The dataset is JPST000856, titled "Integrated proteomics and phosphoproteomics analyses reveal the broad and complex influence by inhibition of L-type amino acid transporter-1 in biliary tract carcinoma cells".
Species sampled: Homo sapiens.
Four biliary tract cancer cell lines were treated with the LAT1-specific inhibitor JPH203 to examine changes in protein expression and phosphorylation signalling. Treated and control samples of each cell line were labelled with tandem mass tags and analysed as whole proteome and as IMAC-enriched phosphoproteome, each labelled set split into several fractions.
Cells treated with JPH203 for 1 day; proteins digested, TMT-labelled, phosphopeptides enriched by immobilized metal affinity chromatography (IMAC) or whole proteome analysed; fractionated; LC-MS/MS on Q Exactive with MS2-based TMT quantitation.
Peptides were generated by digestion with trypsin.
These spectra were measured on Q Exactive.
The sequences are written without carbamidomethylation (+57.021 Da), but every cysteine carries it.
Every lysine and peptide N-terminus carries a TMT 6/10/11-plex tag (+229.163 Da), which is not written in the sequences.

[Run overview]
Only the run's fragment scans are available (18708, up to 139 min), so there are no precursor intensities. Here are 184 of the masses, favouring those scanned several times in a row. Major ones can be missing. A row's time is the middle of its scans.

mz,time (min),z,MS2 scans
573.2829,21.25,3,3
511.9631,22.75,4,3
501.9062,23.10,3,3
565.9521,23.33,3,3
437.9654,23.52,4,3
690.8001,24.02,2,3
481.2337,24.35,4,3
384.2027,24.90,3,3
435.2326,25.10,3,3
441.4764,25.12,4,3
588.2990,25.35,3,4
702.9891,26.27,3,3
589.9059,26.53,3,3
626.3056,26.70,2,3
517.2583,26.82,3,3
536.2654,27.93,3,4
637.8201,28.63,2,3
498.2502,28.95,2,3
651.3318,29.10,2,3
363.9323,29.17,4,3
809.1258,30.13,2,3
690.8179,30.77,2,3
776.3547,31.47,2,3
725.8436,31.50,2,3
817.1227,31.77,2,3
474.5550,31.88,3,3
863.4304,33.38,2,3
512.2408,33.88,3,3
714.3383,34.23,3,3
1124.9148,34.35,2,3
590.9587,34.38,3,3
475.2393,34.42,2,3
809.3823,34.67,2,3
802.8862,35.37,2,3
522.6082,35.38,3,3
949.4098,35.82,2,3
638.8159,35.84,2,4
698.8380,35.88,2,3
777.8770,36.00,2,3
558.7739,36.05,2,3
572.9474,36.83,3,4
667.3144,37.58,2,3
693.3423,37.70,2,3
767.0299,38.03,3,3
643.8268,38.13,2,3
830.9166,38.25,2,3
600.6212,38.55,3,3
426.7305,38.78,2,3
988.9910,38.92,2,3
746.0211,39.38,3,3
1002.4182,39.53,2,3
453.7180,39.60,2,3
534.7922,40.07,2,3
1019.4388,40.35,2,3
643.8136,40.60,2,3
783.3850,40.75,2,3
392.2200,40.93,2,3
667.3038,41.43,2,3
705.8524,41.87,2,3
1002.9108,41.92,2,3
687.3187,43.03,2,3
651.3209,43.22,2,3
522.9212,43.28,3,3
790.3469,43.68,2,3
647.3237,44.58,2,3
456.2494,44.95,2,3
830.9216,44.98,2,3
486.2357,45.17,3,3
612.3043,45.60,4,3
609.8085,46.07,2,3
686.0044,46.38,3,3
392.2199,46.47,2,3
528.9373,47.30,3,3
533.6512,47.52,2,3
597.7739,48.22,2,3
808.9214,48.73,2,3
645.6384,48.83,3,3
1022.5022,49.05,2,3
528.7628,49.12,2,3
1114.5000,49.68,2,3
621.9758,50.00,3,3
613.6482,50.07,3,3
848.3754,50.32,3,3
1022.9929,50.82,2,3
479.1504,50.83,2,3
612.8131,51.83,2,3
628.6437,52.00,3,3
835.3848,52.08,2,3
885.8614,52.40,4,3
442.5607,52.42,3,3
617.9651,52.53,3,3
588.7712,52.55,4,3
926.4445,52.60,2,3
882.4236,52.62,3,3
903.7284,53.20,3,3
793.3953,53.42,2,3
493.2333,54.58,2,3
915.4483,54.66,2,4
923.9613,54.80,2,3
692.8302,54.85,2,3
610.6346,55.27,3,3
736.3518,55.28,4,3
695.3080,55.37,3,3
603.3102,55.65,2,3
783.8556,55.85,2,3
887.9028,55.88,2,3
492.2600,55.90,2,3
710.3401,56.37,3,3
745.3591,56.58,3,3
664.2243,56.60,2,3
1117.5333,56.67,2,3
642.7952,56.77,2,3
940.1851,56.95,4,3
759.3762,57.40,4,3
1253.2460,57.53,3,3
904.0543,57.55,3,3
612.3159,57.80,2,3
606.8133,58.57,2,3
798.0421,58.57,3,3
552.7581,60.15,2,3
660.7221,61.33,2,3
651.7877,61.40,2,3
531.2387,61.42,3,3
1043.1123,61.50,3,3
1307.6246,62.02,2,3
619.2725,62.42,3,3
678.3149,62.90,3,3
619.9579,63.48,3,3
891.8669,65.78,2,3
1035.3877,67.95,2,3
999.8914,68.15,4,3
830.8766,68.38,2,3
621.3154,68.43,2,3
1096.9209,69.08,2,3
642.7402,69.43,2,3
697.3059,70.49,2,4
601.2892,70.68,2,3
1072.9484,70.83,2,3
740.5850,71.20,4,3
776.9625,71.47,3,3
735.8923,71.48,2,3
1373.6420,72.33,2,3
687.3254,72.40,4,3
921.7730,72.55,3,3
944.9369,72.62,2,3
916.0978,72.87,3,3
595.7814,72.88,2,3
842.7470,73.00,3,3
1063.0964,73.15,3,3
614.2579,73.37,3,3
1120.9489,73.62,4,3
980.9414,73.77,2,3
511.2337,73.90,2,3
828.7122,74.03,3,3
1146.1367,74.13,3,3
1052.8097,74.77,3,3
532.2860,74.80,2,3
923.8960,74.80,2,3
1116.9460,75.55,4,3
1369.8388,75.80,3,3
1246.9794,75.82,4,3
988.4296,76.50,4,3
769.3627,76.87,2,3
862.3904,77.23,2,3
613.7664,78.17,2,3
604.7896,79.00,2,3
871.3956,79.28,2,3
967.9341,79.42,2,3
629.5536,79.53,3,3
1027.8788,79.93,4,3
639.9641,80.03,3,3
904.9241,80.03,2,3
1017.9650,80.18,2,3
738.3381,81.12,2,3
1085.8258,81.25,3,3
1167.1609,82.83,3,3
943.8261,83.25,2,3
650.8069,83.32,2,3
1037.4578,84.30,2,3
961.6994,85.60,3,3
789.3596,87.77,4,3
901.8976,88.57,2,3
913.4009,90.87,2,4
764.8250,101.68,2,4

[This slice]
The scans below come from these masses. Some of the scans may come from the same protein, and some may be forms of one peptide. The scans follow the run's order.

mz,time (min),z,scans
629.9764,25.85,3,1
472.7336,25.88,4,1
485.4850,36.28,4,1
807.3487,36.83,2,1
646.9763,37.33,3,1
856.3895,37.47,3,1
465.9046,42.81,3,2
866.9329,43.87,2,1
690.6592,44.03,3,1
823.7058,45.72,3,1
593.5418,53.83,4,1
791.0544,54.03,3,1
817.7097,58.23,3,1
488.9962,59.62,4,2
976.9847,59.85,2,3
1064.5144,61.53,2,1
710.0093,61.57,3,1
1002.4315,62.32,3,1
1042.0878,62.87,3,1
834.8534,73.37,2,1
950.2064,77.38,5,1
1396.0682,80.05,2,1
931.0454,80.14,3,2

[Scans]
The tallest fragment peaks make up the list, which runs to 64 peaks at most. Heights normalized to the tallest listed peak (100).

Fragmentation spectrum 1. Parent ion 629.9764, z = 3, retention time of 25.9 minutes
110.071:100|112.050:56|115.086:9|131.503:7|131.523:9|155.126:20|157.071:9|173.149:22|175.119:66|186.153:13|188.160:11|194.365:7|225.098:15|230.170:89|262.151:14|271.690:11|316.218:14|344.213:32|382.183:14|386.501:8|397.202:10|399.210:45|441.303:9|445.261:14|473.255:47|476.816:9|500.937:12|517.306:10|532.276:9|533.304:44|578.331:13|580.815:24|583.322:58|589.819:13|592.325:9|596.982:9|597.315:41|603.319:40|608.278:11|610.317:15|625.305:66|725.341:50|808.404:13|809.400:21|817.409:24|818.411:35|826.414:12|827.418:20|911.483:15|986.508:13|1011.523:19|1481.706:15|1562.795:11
Fragment ions: 175.119 (y1 +R); 262.151 (y2 +S); 399.210 (y3 +H); 625.305 (y5 +PE); 344.213 (b1 +N); 473.255 (b2 +E); 610.317 (b3 +H); 725.341 (b4 +D); 382.183 (y3-NH3); 608.278 (y5-NH3); 533.304 (y7-H3PO4++); 583.322 (b6-H3PO4++); 316.218 (a1); 445.261 (a2); 597.315 (prec-H3PO4+++); 225.098 (internal HS); 110.071 (imm. H); 230.170 (intact tag)
Interpretation: NEHDKT[Phospho]PEHSR
Chance of being right: 99%
From: Paired amphipathic helix protein Sin3b (SIN3B, O75182)

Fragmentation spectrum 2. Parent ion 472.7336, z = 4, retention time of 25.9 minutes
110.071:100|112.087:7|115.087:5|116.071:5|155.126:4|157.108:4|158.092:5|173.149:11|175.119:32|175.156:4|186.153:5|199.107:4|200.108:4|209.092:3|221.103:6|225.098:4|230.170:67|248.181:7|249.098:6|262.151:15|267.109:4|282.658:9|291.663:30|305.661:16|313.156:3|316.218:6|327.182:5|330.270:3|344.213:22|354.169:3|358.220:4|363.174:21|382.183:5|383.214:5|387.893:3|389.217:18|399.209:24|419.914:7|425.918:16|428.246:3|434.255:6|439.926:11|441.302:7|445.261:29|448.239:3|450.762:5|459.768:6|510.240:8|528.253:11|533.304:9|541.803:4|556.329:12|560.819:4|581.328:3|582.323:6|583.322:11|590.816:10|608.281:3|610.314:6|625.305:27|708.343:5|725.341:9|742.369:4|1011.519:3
The same neutral mass as scan 1, in a different charge state and at about the same time. The peaks in common include that scan's b1, b3, b4, y1, y2, y3 and y5.
Fragment ions: 175.119 (y1 +R); 262.151 (y2 +S); 399.209 (y3 +H); 200.108 (y3++); 528.253 (y4 +E); 625.305 (y5 +P); 313.156 (y5++); 344.213 (b1 +N); 610.314 (b3 +EH); 305.661 (b3++); 725.341 (b4 +D); 363.174 (b4++); 541.803 (b5++ +K); 157.108 (y1-H2O); 158.092 (y1-NH3); 382.183 (y3-NH3); 510.240 (y4-H2O); 608.281 (y5-NH3); 533.304 (y7-H3PO4++); 590.816 (y8-H3PO4++); 354.169 (b4-H2O++); 583.322 (b6-H3PO4++); 316.218 (a1); 445.261 (a2); 582.323 (a3); 448.239 (prec-H3PO4++++); 225.098 (internal HS); 249.098 (internal EH-H2O); 267.109 (internal EH); 110.071 (imm. H); 112.087 (imm. R-NH3); 230.170 (intact tag)
Interpretation: NEHDKT[Phospho]PEHSR
Chance of being right: 98%
From: Paired amphipathic helix protein Sin3b (SIN3B, O75182)

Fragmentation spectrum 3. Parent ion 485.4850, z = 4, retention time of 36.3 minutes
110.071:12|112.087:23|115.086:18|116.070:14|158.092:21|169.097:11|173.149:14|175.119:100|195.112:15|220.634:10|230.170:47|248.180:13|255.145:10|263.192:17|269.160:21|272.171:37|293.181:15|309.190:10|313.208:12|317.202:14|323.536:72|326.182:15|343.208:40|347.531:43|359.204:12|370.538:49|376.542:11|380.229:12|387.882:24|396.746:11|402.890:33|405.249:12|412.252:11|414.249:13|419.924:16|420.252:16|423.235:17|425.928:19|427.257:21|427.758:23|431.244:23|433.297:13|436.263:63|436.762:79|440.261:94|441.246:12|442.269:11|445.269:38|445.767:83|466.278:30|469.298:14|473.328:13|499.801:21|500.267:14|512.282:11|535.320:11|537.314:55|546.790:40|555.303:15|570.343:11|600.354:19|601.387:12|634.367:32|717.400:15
Fragment ions: 175.119 (y1 +R); 343.208 (y3 +PA); 440.261 (y4 +P); 220.634 (y4++); 537.314 (y5 +P); 269.160 (y5++); 634.367 (y6 +P); 317.202 (b1 +S); 431.244 (b2 +N); 158.092 (y1-NH3); 326.182 (y3-NH3); 423.235 (y4-NH3); 500.267 (b3-H3PO4); 112.087 (imm. R-NH3); 230.170 (intact tag)
Interpretation: SNS[Phospho]LRRDS[Phospho]PPPPAR
Chance of being right: 98%
From: Serine/threonine-protein kinase PAK 4 (PAK4, O96013)

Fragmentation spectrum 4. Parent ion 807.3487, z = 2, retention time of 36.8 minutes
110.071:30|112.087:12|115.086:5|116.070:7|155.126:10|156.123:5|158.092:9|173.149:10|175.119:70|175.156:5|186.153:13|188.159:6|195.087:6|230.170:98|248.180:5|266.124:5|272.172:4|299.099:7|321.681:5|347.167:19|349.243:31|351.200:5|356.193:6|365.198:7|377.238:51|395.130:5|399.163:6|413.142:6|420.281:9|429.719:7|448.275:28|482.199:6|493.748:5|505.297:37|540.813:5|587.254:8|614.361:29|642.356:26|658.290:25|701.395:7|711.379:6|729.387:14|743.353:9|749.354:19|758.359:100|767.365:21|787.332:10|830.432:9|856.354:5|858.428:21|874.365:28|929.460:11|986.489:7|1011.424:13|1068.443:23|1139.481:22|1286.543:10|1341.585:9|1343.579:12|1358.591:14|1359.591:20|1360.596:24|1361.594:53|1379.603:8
Fragment ions: 175.119 (y1 +R); 347.167 (y3 +GD); 377.238 (b1 +F); 448.275 (b2 +A); 505.297 (b3 +G); 642.356 (b4 +H); 729.387 (b5 +S); 858.428 (b6 +E); 929.460 (b7 +A); 986.489 (b8 +G); 493.748 (b8++); 158.092 (y1-NH3); 587.254 (y7-H3PO4); 658.290 (y8-H3PO4); 787.332 (y9-H3PO4); 874.365 (y10-H3PO4); 1011.424 (y11-H3PO4); 1068.443 (y12-H3PO4); 1139.481 (y13-H3PO4); 711.379 (b5-H2O); 349.243 (a1); 420.281 (a2); 614.361 (a4); 701.395 (a5); 830.432 (a6); 758.359 (prec-H3PO4++); 195.087 (internal GH); 266.124 (internal AGH); 110.071 (imm. H); 112.087 (imm. R-NH3); 230.170 (intact tag)
Interpretation: FAGHSEAGGGS[Phospho]GDR
Chance of being right: 99%
From: Serine/threonine-protein kinase PAK 4 (PAK4, O96013)

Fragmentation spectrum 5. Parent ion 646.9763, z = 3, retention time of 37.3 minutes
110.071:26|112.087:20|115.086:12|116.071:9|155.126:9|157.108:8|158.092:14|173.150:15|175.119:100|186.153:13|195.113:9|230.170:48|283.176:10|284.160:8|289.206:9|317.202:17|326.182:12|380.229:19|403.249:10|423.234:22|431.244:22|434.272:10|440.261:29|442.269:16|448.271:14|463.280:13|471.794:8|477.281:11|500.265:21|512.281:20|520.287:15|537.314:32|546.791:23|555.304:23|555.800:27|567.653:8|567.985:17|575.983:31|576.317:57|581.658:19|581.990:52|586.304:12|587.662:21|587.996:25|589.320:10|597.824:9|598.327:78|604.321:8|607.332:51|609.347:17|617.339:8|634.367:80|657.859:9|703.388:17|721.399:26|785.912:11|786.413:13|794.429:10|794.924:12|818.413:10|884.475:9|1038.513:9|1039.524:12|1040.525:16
Same neutral mass as scan 3, in a different charge state. The peaks in common include that scan's b1, b2, y1, y4, y5 and y6.
Fragment ions: 175.119 (y1 +R); 440.261 (y4 +PPA); 537.314 (y5 +P); 634.367 (y6 +P); 317.202 (b1 +S); 431.244 (b2 +N); 157.108 (y1-H2O); 158.092 (y1-NH3); 326.182 (y3-NH3); 423.234 (y4-NH3); 520.287 (y5-NH3); 617.339 (y6-NH3); 703.388 (y7-H3PO4); 818.413 (y8-H3PO4); 500.265 (b3-H3PO4); 463.280 (b6-H3PO4++); 289.206 (a1); 403.249 (a2); 112.087 (imm. R-NH3); 230.170 (intact tag)
Interpretation: SNS[Phospho]LRRDS[Phospho]PPPPAR
Chance of being right: 99%
From: Serine/threonine-protein kinase PAK 4 (PAK4, O96013)

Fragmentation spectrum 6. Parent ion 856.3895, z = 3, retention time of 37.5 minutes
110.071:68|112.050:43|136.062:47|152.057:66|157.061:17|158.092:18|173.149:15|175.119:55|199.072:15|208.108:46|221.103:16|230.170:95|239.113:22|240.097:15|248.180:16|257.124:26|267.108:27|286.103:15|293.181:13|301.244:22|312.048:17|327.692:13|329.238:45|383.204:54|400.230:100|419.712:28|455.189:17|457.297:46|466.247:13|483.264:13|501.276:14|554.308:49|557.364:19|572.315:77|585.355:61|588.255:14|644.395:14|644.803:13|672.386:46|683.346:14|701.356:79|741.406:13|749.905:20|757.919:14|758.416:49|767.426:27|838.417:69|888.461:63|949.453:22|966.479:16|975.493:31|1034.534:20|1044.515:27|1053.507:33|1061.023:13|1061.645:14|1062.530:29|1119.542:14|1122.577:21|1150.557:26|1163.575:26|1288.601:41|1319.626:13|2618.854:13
Fragment ions: 175.119 (y1 +R); 400.230 (y4 +PGA); 501.276 (y5 +T); 572.315 (y6 +A); 701.356 (y7 +E); 838.417 (y8 +H); 419.712 (y8++); 966.479 (y9 +Q); 1053.507 (y10 +S); 1150.557 (y11 +P); 329.238 (b1 +V); 457.297 (b2 +Q); 585.355 (b3 +Q); 672.386 (b4 +S); 888.461 (b6 +SE); 975.493 (b7 +S); 1062.530 (b8 +S); 1163.575 (b9 +T); 158.092 (y1-NH3); 383.204 (y4-NH3); 483.264 (y5-H2O); 554.308 (y6-H2O); 683.346 (y7-H2O); 949.453 (y9-NH3); 741.406 (b5-H2O); 1044.515 (b8-H2O); 1319.626 (b11-H3PO4); 301.244 (a1); 557.364 (a3); 644.395 (a4); 1034.534 (a8); 239.113 (internal HE-CO); 257.124 (internal QQ); 267.108 (internal HE); 110.071 (imm. H); 230.170 (intact tag)
Interpretation: VQQSSESSTSS[Phospho]PSQHEATPGAR
Chance of being right: 75%
Runners-up: VQQSSESSTS[Phospho]SPSQHEATPGAR (20%)
The doubt is over which residue is modified.
From: Zinc finger CCCH domain-containing protein 11A (ZC3H11A, O75152) (or a close relative)

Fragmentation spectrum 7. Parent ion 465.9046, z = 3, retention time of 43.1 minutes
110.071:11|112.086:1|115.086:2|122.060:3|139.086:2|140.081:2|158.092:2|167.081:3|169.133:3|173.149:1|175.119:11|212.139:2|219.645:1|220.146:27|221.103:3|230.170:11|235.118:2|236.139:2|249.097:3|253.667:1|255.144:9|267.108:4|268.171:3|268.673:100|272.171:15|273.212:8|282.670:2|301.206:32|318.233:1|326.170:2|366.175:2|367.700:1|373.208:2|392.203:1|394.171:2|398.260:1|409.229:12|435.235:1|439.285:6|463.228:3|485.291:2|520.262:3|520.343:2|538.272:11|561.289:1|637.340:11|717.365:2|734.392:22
Fragment ions: 175.119 (y1 +R); 272.171 (y2 +P); 409.229 (y3 +H); 538.272 (y4 +E); 637.340 (y5 +V); 734.392 (y6 +P); 367.700 (y6++); 301.206 (b1 +A); 398.260 (b2 +P); 158.092 (y1-NH3); 255.144 (y2-NH3); 392.203 (y3-NH3); 520.262 (y4-H2O); 717.365 (y6-NH3); 273.212 (a1); 235.118 (internal HP); 249.097 (internal EH-H2O); 267.108 (internal EH); 326.170 (internal PVE); 366.175 (internal VEH); 463.228 (internal PVEH); 110.071 (imm. H); 112.086 (imm. R-NH3); 230.170 (intact tag)
Interpretation: APS[Phospho]PPVEHPR
Chance of being right: 99%
From: Proline and serine-rich protein 2 (PROSER2, Q86WR7)

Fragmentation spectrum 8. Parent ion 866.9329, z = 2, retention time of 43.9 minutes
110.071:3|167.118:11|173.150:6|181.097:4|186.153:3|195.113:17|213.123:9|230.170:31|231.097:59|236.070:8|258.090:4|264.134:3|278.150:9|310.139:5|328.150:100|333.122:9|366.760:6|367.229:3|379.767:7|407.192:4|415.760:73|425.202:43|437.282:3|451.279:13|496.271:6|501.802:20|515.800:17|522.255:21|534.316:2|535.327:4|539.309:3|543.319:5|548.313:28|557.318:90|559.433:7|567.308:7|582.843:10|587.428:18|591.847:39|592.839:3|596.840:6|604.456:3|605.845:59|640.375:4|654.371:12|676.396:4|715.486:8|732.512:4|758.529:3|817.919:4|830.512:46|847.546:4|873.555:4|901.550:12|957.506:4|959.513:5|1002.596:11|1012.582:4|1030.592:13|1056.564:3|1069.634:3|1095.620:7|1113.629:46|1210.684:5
Fragment ions: 231.097 (y2 +PD); 328.150 (y3 +P); 425.202 (y4 +P); 522.255 (y5 +P); 587.428 (b1 +K); 715.486 (b2 +Q); 830.512 (b3 +D); 901.550 (b4 +A); 1030.592 (b5 +E); 515.800 (b5++); 310.139 (y3-H2O); 407.192 (y4-H2O); 1012.582 (b5-H2O); 1113.629 (b6-H3PO4); 557.318 (b6-H3PO4++); 1210.684 (b7-H3PO4); 605.845 (b7-H3PO4++); 654.371 (b8-H3PO4++); 559.433 (a1); 873.555 (a4); 1002.596 (a5); 167.118 (internal PP-CO); 195.113 (internal PP); 230.170 (intact tag)
Interpretation: KQDAET[Phospho]PPPPD
Chance of being right: 99%
From: Proline and serine-rich protein 2 (PROSER2, Q86WR7)

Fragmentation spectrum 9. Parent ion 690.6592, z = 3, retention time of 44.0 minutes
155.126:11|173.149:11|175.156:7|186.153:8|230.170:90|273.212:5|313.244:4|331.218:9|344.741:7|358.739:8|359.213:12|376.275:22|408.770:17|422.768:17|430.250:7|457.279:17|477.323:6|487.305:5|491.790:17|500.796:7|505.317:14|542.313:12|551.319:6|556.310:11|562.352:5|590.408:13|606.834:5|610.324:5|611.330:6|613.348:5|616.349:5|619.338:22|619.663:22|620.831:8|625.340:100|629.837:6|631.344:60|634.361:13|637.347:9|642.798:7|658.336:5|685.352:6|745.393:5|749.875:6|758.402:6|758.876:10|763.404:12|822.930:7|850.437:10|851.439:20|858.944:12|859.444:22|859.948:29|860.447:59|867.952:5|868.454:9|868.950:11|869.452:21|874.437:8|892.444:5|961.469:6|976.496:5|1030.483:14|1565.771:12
Fragment ions: 376.275 (y1 +K); 505.317 (y2 +E); 634.361 (y3 +E); 763.404 (y4 +E); 892.444 (y5 +E); 359.213 (b1 +E); 358.739 (b2++ +K); 422.768 (b3++ +Q); 487.305 (y2-H2O); 616.349 (y3-H2O); 745.393 (y4-H2O); 874.437 (y5-H2O); 961.469 (y6-H3PO4); 457.279 (b4-H3PO4++); 331.218 (a1); 230.170 (intact tag)
Interpretation: EKQS[Phospho]S[Phospho]EEEEK
Chance of being right: 99%
From: Zinc transporter SLC39A7 (SLC39A7, Q92504)

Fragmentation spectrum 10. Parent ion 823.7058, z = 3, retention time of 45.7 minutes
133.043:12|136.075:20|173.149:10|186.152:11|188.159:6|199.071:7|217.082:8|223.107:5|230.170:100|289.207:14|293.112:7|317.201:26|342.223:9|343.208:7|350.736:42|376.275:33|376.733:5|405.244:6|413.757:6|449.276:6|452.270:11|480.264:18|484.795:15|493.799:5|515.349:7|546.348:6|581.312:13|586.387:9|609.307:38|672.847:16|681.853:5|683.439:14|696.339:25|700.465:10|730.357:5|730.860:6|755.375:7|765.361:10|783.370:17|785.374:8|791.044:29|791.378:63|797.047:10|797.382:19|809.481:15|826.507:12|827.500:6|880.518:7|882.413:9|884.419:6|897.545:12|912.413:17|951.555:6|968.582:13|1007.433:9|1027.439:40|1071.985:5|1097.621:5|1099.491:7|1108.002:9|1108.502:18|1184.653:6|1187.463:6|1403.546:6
Fragment ions: 376.275 (y1 +K); 700.465 (y4 +PAR); 350.736 (y4++); 317.201 (b1 +S); 480.264 (b2 +Y); 609.307 (b3 +E); 696.339 (b4 +S); 783.370 (b5 +S); 912.413 (b6 +E); 1027.439 (b7 +D); 1187.463 (b8 +C); 1403.546 (b10 +SE); 515.349 (y2-NH3); 586.387 (y3-NH3); 683.439 (y4-NH3); 342.223 (y4-NH3++); 826.507 (y6-H3PO4); 413.757 (y6-H3PO4++); 897.545 (y7-H3PO4); 449.276 (y7-H3PO4++); 968.582 (y8-H3PO4); 484.795 (y8-H3PO4++); 1097.621 (y9-H3PO4); 1184.653 (y10-H3PO4); 672.847 (y11-H3PO4++); 730.357 (y12-H3PO4++); 765.361 (b5-H2O); 289.207 (a1); 452.270 (a2); 581.312 (a3); 755.375 (a5); 884.419 (a6); 791.044 (prec-H3PO4+++); 199.071 (internal ES-H2O); 217.082 (internal ES); 293.112 (internal YE); 133.043 (imm. C(cam)); 136.075 (imm. Y); 230.170 (intact tag); 730.860 (y12-H3PO4++ iso1); 791.378 (prec-H3PO4+++ iso1)
Interpretation: SYESSEDCSEAAGS[Phospho]PARK
Chance of being right: 99%
From: RNA demethylase ALKBH5 (ALKBH5, Q6P6C2)

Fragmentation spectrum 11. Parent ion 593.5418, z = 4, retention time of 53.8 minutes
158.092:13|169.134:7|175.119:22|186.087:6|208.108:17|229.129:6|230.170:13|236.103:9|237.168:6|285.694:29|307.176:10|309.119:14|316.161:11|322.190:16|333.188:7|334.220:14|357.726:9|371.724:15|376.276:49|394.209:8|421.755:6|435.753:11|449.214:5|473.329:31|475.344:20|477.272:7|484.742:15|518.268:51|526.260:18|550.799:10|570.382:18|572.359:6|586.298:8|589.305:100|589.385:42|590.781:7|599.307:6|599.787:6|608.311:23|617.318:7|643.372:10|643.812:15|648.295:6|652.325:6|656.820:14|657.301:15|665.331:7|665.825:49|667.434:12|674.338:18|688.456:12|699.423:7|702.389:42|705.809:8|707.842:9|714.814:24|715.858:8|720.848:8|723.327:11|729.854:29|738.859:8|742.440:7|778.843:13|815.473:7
Fragment ions: 175.119 (y1 +R); 333.188 (y3 +SA); 518.268 (y5 +GQ); 589.305 (y6 +A); 702.389 (y7 +I); 815.473 (y8 +L); 484.742 (b6++); 599.787 (b8++ +TE); 657.301 (b9++ +D); 714.814 (b10++ +D); 778.843 (b11++ +Q); 158.092 (y1-NH3); 229.129 (y2-NH3); 316.161 (y3-NH3); 643.372 (b4-H3PO4); 322.190 (b4-H3PO4++); 742.440 (b5-H3PO4); 371.724 (b5-H3PO4++); 435.753 (b6-H3PO4++); 526.260 (b7-H2O++); 550.799 (b8-H3PO4++); 590.781 (b8-H2O++); 608.311 (b9-H3PO4++); 648.295 (b9-H2O++); 665.825 (b10-H3PO4++); 705.809 (b10-H2O++); 729.854 (b11-H3PO4++); 186.087 (internal GQ); 230.170 (intact tag)
Interpretation: S[Phospho]RTSVQTEDDQLIAGQSAR
Chance of being right: 50%
Runners-up: SRTS[Phospho]VQTEDDQLIAGQSAR (30%); SRT[Phospho]SVQTEDDQLIAGQSAR (15%)
The doubt is over which residue is modified.
From: Catenin alpha-1 (CTNNA1, P35221) (or a close relative)

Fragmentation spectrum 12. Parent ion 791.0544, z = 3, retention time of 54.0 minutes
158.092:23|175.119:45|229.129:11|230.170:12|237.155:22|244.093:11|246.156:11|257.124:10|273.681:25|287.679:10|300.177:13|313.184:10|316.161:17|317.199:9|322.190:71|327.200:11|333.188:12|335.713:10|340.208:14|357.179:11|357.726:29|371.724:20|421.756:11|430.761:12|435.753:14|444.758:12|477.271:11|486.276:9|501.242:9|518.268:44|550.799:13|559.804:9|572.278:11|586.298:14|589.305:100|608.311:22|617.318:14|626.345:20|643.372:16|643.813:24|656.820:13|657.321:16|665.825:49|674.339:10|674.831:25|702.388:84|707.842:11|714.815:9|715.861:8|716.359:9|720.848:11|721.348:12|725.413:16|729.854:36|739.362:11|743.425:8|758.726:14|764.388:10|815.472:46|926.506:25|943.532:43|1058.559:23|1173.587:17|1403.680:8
Fragment ions: 175.119 (y1 +R); 246.156 (y2 +A); 333.188 (y3 +S); 518.268 (y5 +GQ); 589.305 (y6 +A); 702.388 (y7 +I); 815.472 (y8 +L); 943.532 (y9 +Q); 1058.559 (y10 +D); 1173.587 (y11 +D); 1403.680 (y13 +TE); 317.199 (b1 +S); 237.155 (b2++ +R); 287.679 (b3++ +T); 714.815 (b10++); 158.092 (y1-NH3); 229.129 (y2-NH3); 316.161 (y3-NH3); 501.242 (y5-NH3); 572.278 (y6-NH3); 926.506 (y9-NH3); 643.372 (b4-H3PO4); 322.190 (b4-H3PO4++); 371.724 (b5-H3PO4++); 435.753 (b6-H3PO4++); 486.276 (b7-H3PO4++); 550.799 (b8-H3PO4++); 608.311 (b9-H3PO4++); 665.825 (b10-H3PO4++); 729.854 (b11-H3PO4++); 244.093 (internal DQ); 257.124 (internal AGQ); 357.179 (internal DQL); 230.170 (intact tag)
Interpretation: SRTS[Phospho]VQTEDDQLIAGQSAR
Chance of being right: 95%
From: Catenin alpha-1 (CTNNA1, P35221) (or a close relative)

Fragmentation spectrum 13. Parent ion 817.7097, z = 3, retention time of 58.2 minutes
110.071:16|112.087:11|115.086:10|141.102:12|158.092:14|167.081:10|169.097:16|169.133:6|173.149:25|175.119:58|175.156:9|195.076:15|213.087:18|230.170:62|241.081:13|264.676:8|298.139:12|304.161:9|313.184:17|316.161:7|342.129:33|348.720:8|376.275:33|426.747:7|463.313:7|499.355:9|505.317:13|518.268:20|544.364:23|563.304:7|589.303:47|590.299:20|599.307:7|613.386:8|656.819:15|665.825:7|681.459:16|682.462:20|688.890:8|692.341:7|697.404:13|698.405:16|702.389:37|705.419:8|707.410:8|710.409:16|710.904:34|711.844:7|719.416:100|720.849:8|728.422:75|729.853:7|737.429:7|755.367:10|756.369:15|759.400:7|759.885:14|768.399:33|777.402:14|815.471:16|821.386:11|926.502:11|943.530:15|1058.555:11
Fragment ions: 175.119 (y1 +R); 518.268 (y5); 589.303 (y6 +A); 702.389 (y7 +I); 815.471 (y8 +L); 943.530 (y9 +Q); 1058.555 (y10 +D); 158.092 (y1-NH3); 316.161 (y3-NH3); 926.502 (y9-NH3); 112.087 (imm. R-NH3); 230.170 (intact tag)
Interpretation: SRTS[Phospho]VQT[Phospho]EDDQLIAGQSAR
Chance of being right: 20%
Runners-up: SRT[Phospho]S[Phospho]VQTEDDQLIAGQSAR (20%); S[Phospho]RTSVQT[Phospho]EDDQLIAGQSAR (15%); SRT[Phospho]SVQT[Phospho]EDDQLIAGQSAR (15%)
The doubt is over which residue is modified.
From: Catenin alpha-1 (CTNNA1, P35221) (or a close relative), if the peptide is right

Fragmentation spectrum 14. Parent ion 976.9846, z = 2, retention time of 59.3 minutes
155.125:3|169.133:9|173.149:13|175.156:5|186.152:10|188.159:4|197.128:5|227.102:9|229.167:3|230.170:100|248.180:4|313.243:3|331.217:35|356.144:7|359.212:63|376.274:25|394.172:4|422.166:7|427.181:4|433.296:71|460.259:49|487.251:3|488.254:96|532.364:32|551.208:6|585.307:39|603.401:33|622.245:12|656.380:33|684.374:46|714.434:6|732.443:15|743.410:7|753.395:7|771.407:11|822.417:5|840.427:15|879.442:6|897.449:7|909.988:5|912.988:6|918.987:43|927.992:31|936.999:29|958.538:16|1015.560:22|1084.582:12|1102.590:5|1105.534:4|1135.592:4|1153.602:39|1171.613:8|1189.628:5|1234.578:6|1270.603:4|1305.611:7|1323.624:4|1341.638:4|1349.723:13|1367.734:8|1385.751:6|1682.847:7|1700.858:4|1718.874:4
Fragment ions: 376.274 (y1 +K); 433.296 (y2 +G); 532.364 (y3 +V); 603.401 (y4 +A); 732.443 (y5 +E); 958.538 (y7 +PE); 1015.560 (y8 +G); 359.212 (b1 +E); 488.254 (b2 +E); 585.307 (b3 +P); 684.374 (b4 +V); 771.407 (b5 +S); 714.434 (y5-H2O); 1084.582 (y9-H3PO4); 1171.613 (y10-H3PO4); 1367.734 (y12-H3PO4); 753.395 (b5-H2O); 840.427 (b6-H3PO4); 897.449 (b7-H3PO4); 1323.624 (b11-H3PO4); 331.217 (a1); 460.259 (a2); 656.380 (a4); 743.410 (a5); 927.992 (prec-H3PO4++); 169.133 (internal PV-CO); 197.128 (internal PV); 227.102 (internal EP); 356.144 (internal PEE); 427.181 (internal PEEA); 230.170 (intact tag)
Interpretation: EEPVSS[Phospho]GPEEAVGK
Chance of being right: 90%
Runners-up: EEPVS[Phospho]SGPEEAVGK (10%)
The doubt is over which residue is modified.
From: Nucleolar protein 56 (NOP56, O00567)

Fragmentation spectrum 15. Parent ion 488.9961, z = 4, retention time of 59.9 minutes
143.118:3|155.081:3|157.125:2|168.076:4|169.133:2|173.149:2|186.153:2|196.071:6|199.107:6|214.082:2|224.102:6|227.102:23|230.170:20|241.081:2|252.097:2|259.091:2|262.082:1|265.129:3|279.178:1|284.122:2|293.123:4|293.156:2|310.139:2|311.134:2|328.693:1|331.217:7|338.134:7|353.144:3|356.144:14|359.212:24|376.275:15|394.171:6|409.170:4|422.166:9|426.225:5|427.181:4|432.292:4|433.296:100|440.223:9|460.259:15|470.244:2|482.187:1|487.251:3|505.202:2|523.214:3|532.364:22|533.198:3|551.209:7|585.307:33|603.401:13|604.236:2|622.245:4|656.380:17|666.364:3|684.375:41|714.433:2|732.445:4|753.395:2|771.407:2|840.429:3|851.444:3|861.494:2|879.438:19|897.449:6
The same neutral mass as scan 14, at another charge. Recurring here: that scan's b3, b4, b5, y1, y2, y3, y4 and y5.
Fragment ions: 376.275 (y1 +K); 433.296 (y2 +G); 532.364 (y3 +V); 603.401 (y4 +A); 732.445 (y5 +E); 359.212 (b1 +E); 585.307 (b3 +EP); 684.375 (b4 +V); 771.407 (b5 +S); 714.433 (y5-H2O); 470.244 (b2-H2O); 666.364 (b4-H2O); 753.395 (b5-H2O); 840.429 (b6-H3PO4); 897.449 (b7-H3PO4); 331.217 (a1); 460.259 (a2); 656.380 (a4); 155.081 (internal GP); 199.107 (internal EP-CO); 227.102 (internal EP); 241.081 (internal EE-H2O); 259.091 (internal EE); 284.122 (internal GPE); 338.134 (internal PEE-H2O); 356.144 (internal PEE); 427.181 (internal PEEA); 230.170 (intact tag)
Interpretation: EEPVSS[Phospho]GPEEAVGK
Chance of being right: 95%
From: Nucleolar protein 56 (NOP56, O00567)

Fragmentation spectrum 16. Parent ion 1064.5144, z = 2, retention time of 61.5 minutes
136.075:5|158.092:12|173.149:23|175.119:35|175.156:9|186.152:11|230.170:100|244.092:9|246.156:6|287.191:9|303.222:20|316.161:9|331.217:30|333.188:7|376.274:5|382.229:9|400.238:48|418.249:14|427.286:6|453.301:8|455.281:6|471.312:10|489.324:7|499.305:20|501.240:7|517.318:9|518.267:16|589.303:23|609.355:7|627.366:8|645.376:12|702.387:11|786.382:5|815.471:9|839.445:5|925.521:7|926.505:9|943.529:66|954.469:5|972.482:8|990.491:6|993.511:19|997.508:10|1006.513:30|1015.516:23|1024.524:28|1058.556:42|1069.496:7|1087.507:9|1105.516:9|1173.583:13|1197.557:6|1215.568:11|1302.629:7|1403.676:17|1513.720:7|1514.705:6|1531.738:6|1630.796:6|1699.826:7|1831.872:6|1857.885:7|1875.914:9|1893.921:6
Against scan 12, this peptide measures about 243.13 Da lighter. The peaks in common include scan 12's y5, y6, y7, y8, y9, y10, y11 and y13.
Fragment ions: 175.119 (y1 +R); 246.156 (y2 +A); 333.188 (y3 +S); 518.267 (y5 +GQ); 589.303 (y6 +A); 702.387 (y7 +I); 815.471 (y8 +L); 943.529 (y9 +Q); 1058.556 (y10 +D); 1173.583 (y11 +D); 1302.629 (y12 +E); 1403.676 (y13 +T); 1531.738 (y14 +Q); 1630.796 (y15 +V); 331.217 (b1 +T); 158.092 (y1-NH3); 316.161 (y3-NH3); 501.240 (y5-NH3); 925.521 (y9-H2O); 926.505 (y9-NH3); 1513.720 (y14-H2O); 1514.705 (y14-NH3); 1699.826 (y16-H3PO4); 400.238 (b2-H3PO4); 499.305 (b3-H3PO4); 627.366 (b4-H3PO4); 972.482 (b7-H3PO4); 1087.507 (b8-H3PO4); 1215.568 (b9-H3PO4); 303.222 (a1); 1015.516 (prec-H3PO4++); 244.092 (internal DQ); 230.170 (intact tag)
Interpretation: TS[Phospho]VQTEDDQLIAGQSAR
Chance of being right: 70%
Runners-up: TSVQT[Phospho]EDDQLIAGQSAR (30%)
The doubt is over which residue is modified.
From: Catenin alpha-1 (CTNNA1, P35221) (or a close relative)

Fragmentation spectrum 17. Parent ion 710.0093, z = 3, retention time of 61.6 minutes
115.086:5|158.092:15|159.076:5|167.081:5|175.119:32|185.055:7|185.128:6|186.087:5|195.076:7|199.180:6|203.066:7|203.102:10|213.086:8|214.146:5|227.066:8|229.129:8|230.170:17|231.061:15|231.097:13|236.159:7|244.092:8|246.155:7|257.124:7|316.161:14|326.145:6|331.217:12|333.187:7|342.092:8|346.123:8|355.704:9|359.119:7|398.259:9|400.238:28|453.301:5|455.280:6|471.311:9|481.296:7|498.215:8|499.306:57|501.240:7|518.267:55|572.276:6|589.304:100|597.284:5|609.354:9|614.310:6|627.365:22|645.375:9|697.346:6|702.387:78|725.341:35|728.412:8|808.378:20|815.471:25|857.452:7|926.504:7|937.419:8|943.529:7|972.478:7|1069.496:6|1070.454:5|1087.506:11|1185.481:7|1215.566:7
Relative to scan 12, this peptide measures about 243.14 Da lighter. Shared peaks include scan 12's y1, y2, y3, y5, y6, y7, y8 and y9.
Fragment ions: 175.119 (y1 +R); 246.155 (y2 +A); 333.187 (y3 +S); 518.267 (y5 +GQ); 589.304 (y6 +A); 702.387 (y7 +I); 815.471 (y8 +L); 943.529 (y9 +Q); 331.217 (b1 +T); 498.215 (b2 +S[Phospho]); 597.284 (b3 +V); 725.341 (b4 +Q); 1070.454 (b7 +TED); 1185.481 (b8 +D); 158.092 (y1-NH3); 229.129 (y2-NH3); 316.161 (y3-NH3); 501.240 (y5-NH3); 572.276 (y6-NH3); 926.504 (y9-NH3); 400.238 (b2-H3PO4); 499.306 (b3-H3PO4); 627.365 (b4-H3PO4); 728.412 (b5-H3PO4); 808.378 (b5-H2O); 857.452 (b6-H3PO4); 937.419 (b6-H2O); 972.478 (b7-H3PO4); 1087.506 (b8-H3PO4); 1215.566 (b9-H3PO4); 697.346 (a4); 159.076 (internal SA); 185.128 (internal IA); 186.087 (internal GQ); 203.066 (internal DD-CO); 203.102 (internal TE-CO); 213.086 (internal TE-H2O); 231.061 (internal DD); 231.097 (internal TE); 244.092 (internal DQ); 257.124 (internal AGQ); 346.123 (internal TED); 359.119 (internal DDQ); 230.170 (intact tag)
Interpretation: TS[Phospho]VQTEDDQLIAGQSAR
Chance of being right: 98%
From: Catenin alpha-1 (CTNNA1, P35221) (or a close relative)

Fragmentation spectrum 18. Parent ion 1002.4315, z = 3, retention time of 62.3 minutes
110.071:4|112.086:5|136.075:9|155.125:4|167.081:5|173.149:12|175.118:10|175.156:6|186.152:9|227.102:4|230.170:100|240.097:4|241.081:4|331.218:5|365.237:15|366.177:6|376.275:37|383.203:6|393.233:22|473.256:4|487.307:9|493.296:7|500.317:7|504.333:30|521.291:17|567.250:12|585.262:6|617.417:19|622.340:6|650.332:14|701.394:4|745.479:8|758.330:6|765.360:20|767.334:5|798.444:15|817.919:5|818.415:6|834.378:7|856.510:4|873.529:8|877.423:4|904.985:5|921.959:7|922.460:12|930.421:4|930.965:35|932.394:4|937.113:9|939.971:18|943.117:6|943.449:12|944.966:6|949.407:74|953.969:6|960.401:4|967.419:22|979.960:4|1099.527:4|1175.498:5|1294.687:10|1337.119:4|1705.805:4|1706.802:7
Fragment ions: 376.275 (y1 +K); 504.333 (y2 +Q); 617.417 (y3 +L); 745.479 (y4 +Q); 873.529 (y5 +Q); 1294.687 (y8 +YEE); 979.960 (y13++); 393.233 (b1 +Y); 521.291 (b2 +Q); 650.332 (b3 +E); 765.360 (b4 +D); 487.307 (y2-NH3); 856.510 (y5-NH3); 817.919 (y11-H3PO4++); 930.965 (y13-H3PO4++); 834.378 (b5-H3PO4); 949.407 (b6-H3PO4); 1175.498 (b8-H3PO4); 365.237 (a1); 493.296 (a2); 622.340 (a3); 227.102 (internal PE); 383.203 (internal PER); 112.086 (imm. R-NH3); 136.075 (imm. Y); 230.170 (intact tag); 818.415 (y11-H3PO4++ iso1)
Interpretation: YQEDS[Phospho]DPERS[Phospho]DYEEQQLQK
Chance of being right: 90%
From: RNA demethylase ALKBH5 (ALKBH5, Q6P6C2)

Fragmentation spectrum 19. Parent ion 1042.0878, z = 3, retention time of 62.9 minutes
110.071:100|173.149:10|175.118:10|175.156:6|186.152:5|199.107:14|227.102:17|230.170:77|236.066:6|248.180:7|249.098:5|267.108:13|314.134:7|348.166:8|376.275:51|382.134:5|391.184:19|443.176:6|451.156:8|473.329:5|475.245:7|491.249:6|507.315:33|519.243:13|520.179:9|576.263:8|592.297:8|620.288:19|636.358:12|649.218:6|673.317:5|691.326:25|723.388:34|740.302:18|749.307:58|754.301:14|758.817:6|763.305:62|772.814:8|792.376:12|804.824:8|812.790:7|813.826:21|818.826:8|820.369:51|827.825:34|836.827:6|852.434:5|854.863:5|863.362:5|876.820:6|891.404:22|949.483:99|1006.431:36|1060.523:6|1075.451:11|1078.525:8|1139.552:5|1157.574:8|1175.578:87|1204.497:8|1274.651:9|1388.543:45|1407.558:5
Fragment ions: 376.275 (y1 +K); 507.315 (y2 +M); 636.358 (y3 +E); 723.388 (y4 +S); 852.434 (y5 +E); 949.483 (y6 +P); 475.245 (y6++); 1078.525 (y7 +E); 1175.578 (y8 +P); 1274.651 (y9 +V); 519.243 (b2 +CQ[Deamidated]); 1060.523 (y7-H2O); 1157.574 (y8-H2O); 673.317 (b4-H3PO4); 876.820 (b13-H3PO4++); 491.249 (a2); 314.134 (internal PES); 382.134 (internal DHE); 443.176 (internal EPES); 110.071 (imm. H); 230.170 (intact tag)
Interpretation: CQ[Deamidated]T[Phospho]AEADS[Phospho]ESDHEVPEPESEMK
Chance of being right: 85%
From: Condensin complex subunit 3 (NCAPG, Q9BPX3)

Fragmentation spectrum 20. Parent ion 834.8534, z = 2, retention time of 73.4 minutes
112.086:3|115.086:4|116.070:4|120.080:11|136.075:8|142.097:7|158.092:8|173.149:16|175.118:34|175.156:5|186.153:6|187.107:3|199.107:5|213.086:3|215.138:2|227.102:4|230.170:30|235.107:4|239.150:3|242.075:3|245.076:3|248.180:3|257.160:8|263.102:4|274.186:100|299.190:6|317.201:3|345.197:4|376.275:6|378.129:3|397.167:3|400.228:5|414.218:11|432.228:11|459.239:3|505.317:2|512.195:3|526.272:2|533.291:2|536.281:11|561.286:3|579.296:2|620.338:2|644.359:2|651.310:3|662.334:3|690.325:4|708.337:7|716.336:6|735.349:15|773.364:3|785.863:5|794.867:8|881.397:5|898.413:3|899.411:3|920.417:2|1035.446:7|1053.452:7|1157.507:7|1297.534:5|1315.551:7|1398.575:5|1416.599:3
Fragment ions: 175.118 (y1 +R); 274.186 (y2 +V); 536.281 (y4 +FD); 651.310 (y5 +D); 881.397 (y7 +TE); 1157.507 (y9 +FE); 397.167 (b1 +S[Phospho]); 512.195 (b2 +D); 158.092 (y1-NH3); 257.160 (y2-NH3); 414.218 (b2-H3PO4); 561.286 (b3-H3PO4); 690.325 (b4-H3PO4); 920.417 (b6-H3PO4); 1035.446 (b7-H3PO4); 1297.534 (b9-H3PO4); 785.863 (prec-H3PO4++); 235.107 (internal DF-CO); 245.076 (internal ED); 263.102 (internal DF); 378.129 (internal DFD); 112.086 (imm. R-NH3); 120.080 (imm. F); 230.170 (intact tag)
Interpretation: S[Phospho]DFETEDFDVR
Chance of being right: 99%
From: Catenin alpha-1 (CTNNA1, P35221)

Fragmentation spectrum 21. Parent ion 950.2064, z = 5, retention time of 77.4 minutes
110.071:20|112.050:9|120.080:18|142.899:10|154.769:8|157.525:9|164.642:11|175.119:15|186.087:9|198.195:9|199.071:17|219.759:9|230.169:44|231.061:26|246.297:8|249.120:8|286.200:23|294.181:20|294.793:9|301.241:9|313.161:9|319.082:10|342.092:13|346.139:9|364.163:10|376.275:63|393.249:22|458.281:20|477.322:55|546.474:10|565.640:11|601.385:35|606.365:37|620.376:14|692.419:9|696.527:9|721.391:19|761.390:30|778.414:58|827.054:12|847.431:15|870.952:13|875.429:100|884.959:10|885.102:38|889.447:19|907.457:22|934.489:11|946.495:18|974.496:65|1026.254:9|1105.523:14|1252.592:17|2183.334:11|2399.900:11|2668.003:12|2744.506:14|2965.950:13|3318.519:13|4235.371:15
Fragment ions: 376.275 (y1 +K); 477.322 (y2 +T); 606.365 (y3 +E); 721.391 (y4 +D); 778.414 (y5 +G); 907.457 (y6 +E); 458.281 (b2 +VE); 761.390 (b5 +SSE); 875.429 (b6 +N); 974.496 (b7 +V); 889.447 (y6-H2O); 1105.523 (y8-H3PO4); 1252.592 (y9-H3PO4); 884.959 (b15-H3PO4++); 934.489 (b16-H3PO4++); 301.241 (a1); 847.431 (a6); 186.087 (internal NA); 231.061 (internal DD); 294.181 (internal PPV); 393.249 (internal PPVV); 620.376 (internal PPVVIN); 110.071 (imm. H); 120.080 (imm. F); 230.169 (intact tag)
Interpretation: VESSENVPS[Phospho]PTHPPVVINAADDDEDDDDQFS[Phospho]EEGDETK
Chance of being right: 80%
Runners-up: VESSENVPSPT[Phospho]HPPVVINAADDDEDDDDQFS[Phospho]EEGDETK (10%)
The doubt is over which residue is modified.
From: Zinc finger CCCH domain-containing protein 11A (ZC3H11A, O75152)

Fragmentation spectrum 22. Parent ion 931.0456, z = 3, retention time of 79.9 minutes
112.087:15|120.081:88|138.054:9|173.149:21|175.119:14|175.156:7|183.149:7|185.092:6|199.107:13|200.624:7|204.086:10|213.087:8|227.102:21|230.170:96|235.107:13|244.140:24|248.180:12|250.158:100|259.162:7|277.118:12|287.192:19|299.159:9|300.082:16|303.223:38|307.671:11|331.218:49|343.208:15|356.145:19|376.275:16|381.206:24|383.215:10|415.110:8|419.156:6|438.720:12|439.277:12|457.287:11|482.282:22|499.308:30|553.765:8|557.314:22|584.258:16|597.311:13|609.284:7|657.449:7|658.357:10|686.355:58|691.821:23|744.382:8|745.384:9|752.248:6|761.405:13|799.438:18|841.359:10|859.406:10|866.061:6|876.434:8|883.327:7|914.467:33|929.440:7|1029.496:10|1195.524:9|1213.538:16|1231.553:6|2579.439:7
Fragment ions: 175.119 (y1 +R); 331.218 (b1 +T); 557.314 (b3 +PE); 686.355 (b4 +E); 799.438 (b5 +L); 914.467 (b6 +D); 1029.496 (b7 +D); 244.140 (y2-H3PO4); 200.624 (y3-H3PO4++); 499.308 (y4-H3PO4); 250.158 (y4-H3PO4++); 307.671 (y5-H3PO4++); 761.405 (y6-H3PO4); 381.206 (y6-H3PO4++); 876.434 (y7-H3PO4); 438.720 (y7-H3PO4++); 553.765 (y9-H3PO4++); 691.821 (y11-H3PO4++); 1213.538 (b9-H3PO4); 303.223 (a1); 658.357 (a4); 199.107 (internal PE-CO); 227.102 (internal PE); 277.118 (internal FE); 356.145 (internal PEE); 584.258 (internal PEELD); 112.087 (imm. R-NH3); 120.081 (imm. F); 230.170 (intact tag)
Interpretation: TPEELDDS[Phospho]DFETEDFDVRS[Phospho]R
Chance of being right: 98%
From: Catenin alpha-1 (CTNNA1, P35221)

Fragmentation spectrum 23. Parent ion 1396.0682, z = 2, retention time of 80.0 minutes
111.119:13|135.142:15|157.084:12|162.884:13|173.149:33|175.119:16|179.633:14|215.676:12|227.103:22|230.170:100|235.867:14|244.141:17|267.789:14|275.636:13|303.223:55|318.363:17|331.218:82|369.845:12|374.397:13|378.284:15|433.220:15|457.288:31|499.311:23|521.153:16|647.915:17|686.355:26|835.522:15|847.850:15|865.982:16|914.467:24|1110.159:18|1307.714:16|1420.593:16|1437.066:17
The same neutral mass as scan 22, in a different charge state and at about the same time. Shared peaks include that scan's b1, b4, b6 and y1.
Fragment ions: 175.119 (y1 +R); 331.218 (b1 +T); 686.355 (b4 +PEE); 914.467 (b6 +LD); 244.141 (y2-H3PO4); 499.311 (y4-H3PO4); 303.223 (a1); 230.170 (intact tag)
Interpretation: TPEELDDS[Phospho]DFETEDFDVRS[Phospho]R
Chance of being right: 70%
Runners-up: TPEELDDSDFET[Phospho]EDFDVRS[Phospho]R (20%)
The doubt is over which residue is modified.
From: Catenin alpha-1 (CTNNA1, P35221)

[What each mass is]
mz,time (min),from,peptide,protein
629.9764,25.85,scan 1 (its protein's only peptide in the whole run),NEHDKT[Phospho]PEHSR,SIN3B (rests on one peptide)
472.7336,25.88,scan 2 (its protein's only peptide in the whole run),NEHDKT[Phospho]PEHSR,SIN3B (rests on one peptide)
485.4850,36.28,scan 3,SNS[Phospho]LRRDS[Phospho]PPPPAR,PAK4
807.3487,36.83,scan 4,FAGHSEAGGGS[Phospho]GDR,PAK4
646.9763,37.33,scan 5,SNS[Phospho]LRRDS[Phospho]PPPPAR,PAK4
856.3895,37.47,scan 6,VQQSSESSTSS[Phospho]PSQHEATPGAR (site uncertain),ZC3H11A (or a close relative)
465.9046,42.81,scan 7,APS[Phospho]PPVEHPR,PROSER2
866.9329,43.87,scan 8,KQDAET[Phospho]PPPPD,PROSER2
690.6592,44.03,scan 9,EKQS[Phospho]S[Phospho]EEEEK,SLC39A7
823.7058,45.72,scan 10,SYESSEDCSEAAGS[Phospho]PARK,ALKBH5
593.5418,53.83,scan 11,S[Phospho]RTSVQTEDDQLIAGQSAR (site uncertain),CTNNA1 (or a close relative)
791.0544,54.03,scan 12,SRTS[Phospho]VQTEDDQLIAGQSAR,CTNNA1 (or a close relative)
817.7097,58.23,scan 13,SRTS[Phospho]VQT[Phospho]EDDQLIAGQSAR (only a guess),"CTNNA1 (or a close relative), if the peptide is right"
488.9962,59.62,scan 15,EEPVSS[Phospho]GPEEAVGK,NOP56
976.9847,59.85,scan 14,EEPVSS[Phospho]GPEEAVGK (site uncertain),NOP56
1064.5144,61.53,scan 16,TS[Phospho]VQTEDDQLIAGQSAR (site uncertain),CTNNA1 (or a close relative)
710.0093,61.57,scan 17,TS[Phospho]VQTEDDQLIAGQSAR,CTNNA1 (or a close relative)
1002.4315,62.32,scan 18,YQEDS[Phospho]DPERS[Phospho]DYEEQQLQK,ALKBH5
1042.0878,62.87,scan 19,CQ[Deamidated]T[Phospho]AEADS[Phospho]ESDHEVPEPESEMK,NCAPG
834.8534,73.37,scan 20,S[Phospho]DFETEDFDVR,CTNNA1
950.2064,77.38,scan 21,VESSENVPS[Phospho]PTHPPVVINAADDDEDDDDQFS[Phospho]EEGDETK (site uncertain),ZC3H11A
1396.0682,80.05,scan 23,TPEELDDS[Phospho]DFETEDFDVRS[Phospho]R (site uncertain),CTNNA1
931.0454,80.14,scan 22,TPEELDDS[Phospho]DFETEDFDVRS[Phospho]R,CTNNA1

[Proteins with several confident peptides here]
- Scans 3, 4 and 5: 2 peptides of Serine/threonine-protein kinase PAK 4 (PAK4, O96013). These scans cover residues 97-110 and 138-151 of its 591 residues.
- Scans 6 and 21: 2 peptides of Zinc finger CCCH domain-containing protein 11A (ZC3H11A, O75152). These scans cover residues 141-178 and 485-506 of its 810 residues. 1 of the peptides could also come from a close relative.
- Scans 7 and 8: 2 peptides of Proline and serine-rich protein 2 (PROSER2, Q86WR7). These scans cover residues 141-151 and 177-186 of its 435 residues.
- Scans 10 and 18: 2 peptides of RNA demethylase ALKBH5 (ALKBH5, Q6P6C2). These scans cover residues 60-78 and 371-388 of its 394 residues.
- Scans 11, 12, 16, 17, 20, 22 and 23: 4 peptides of Catenin alpha-1 (CTNNA1, P35221). These scans cover residues 634-670 of its 906 residues. 2 of the peptides could also come from a close relative. Scan 13 may belong here too.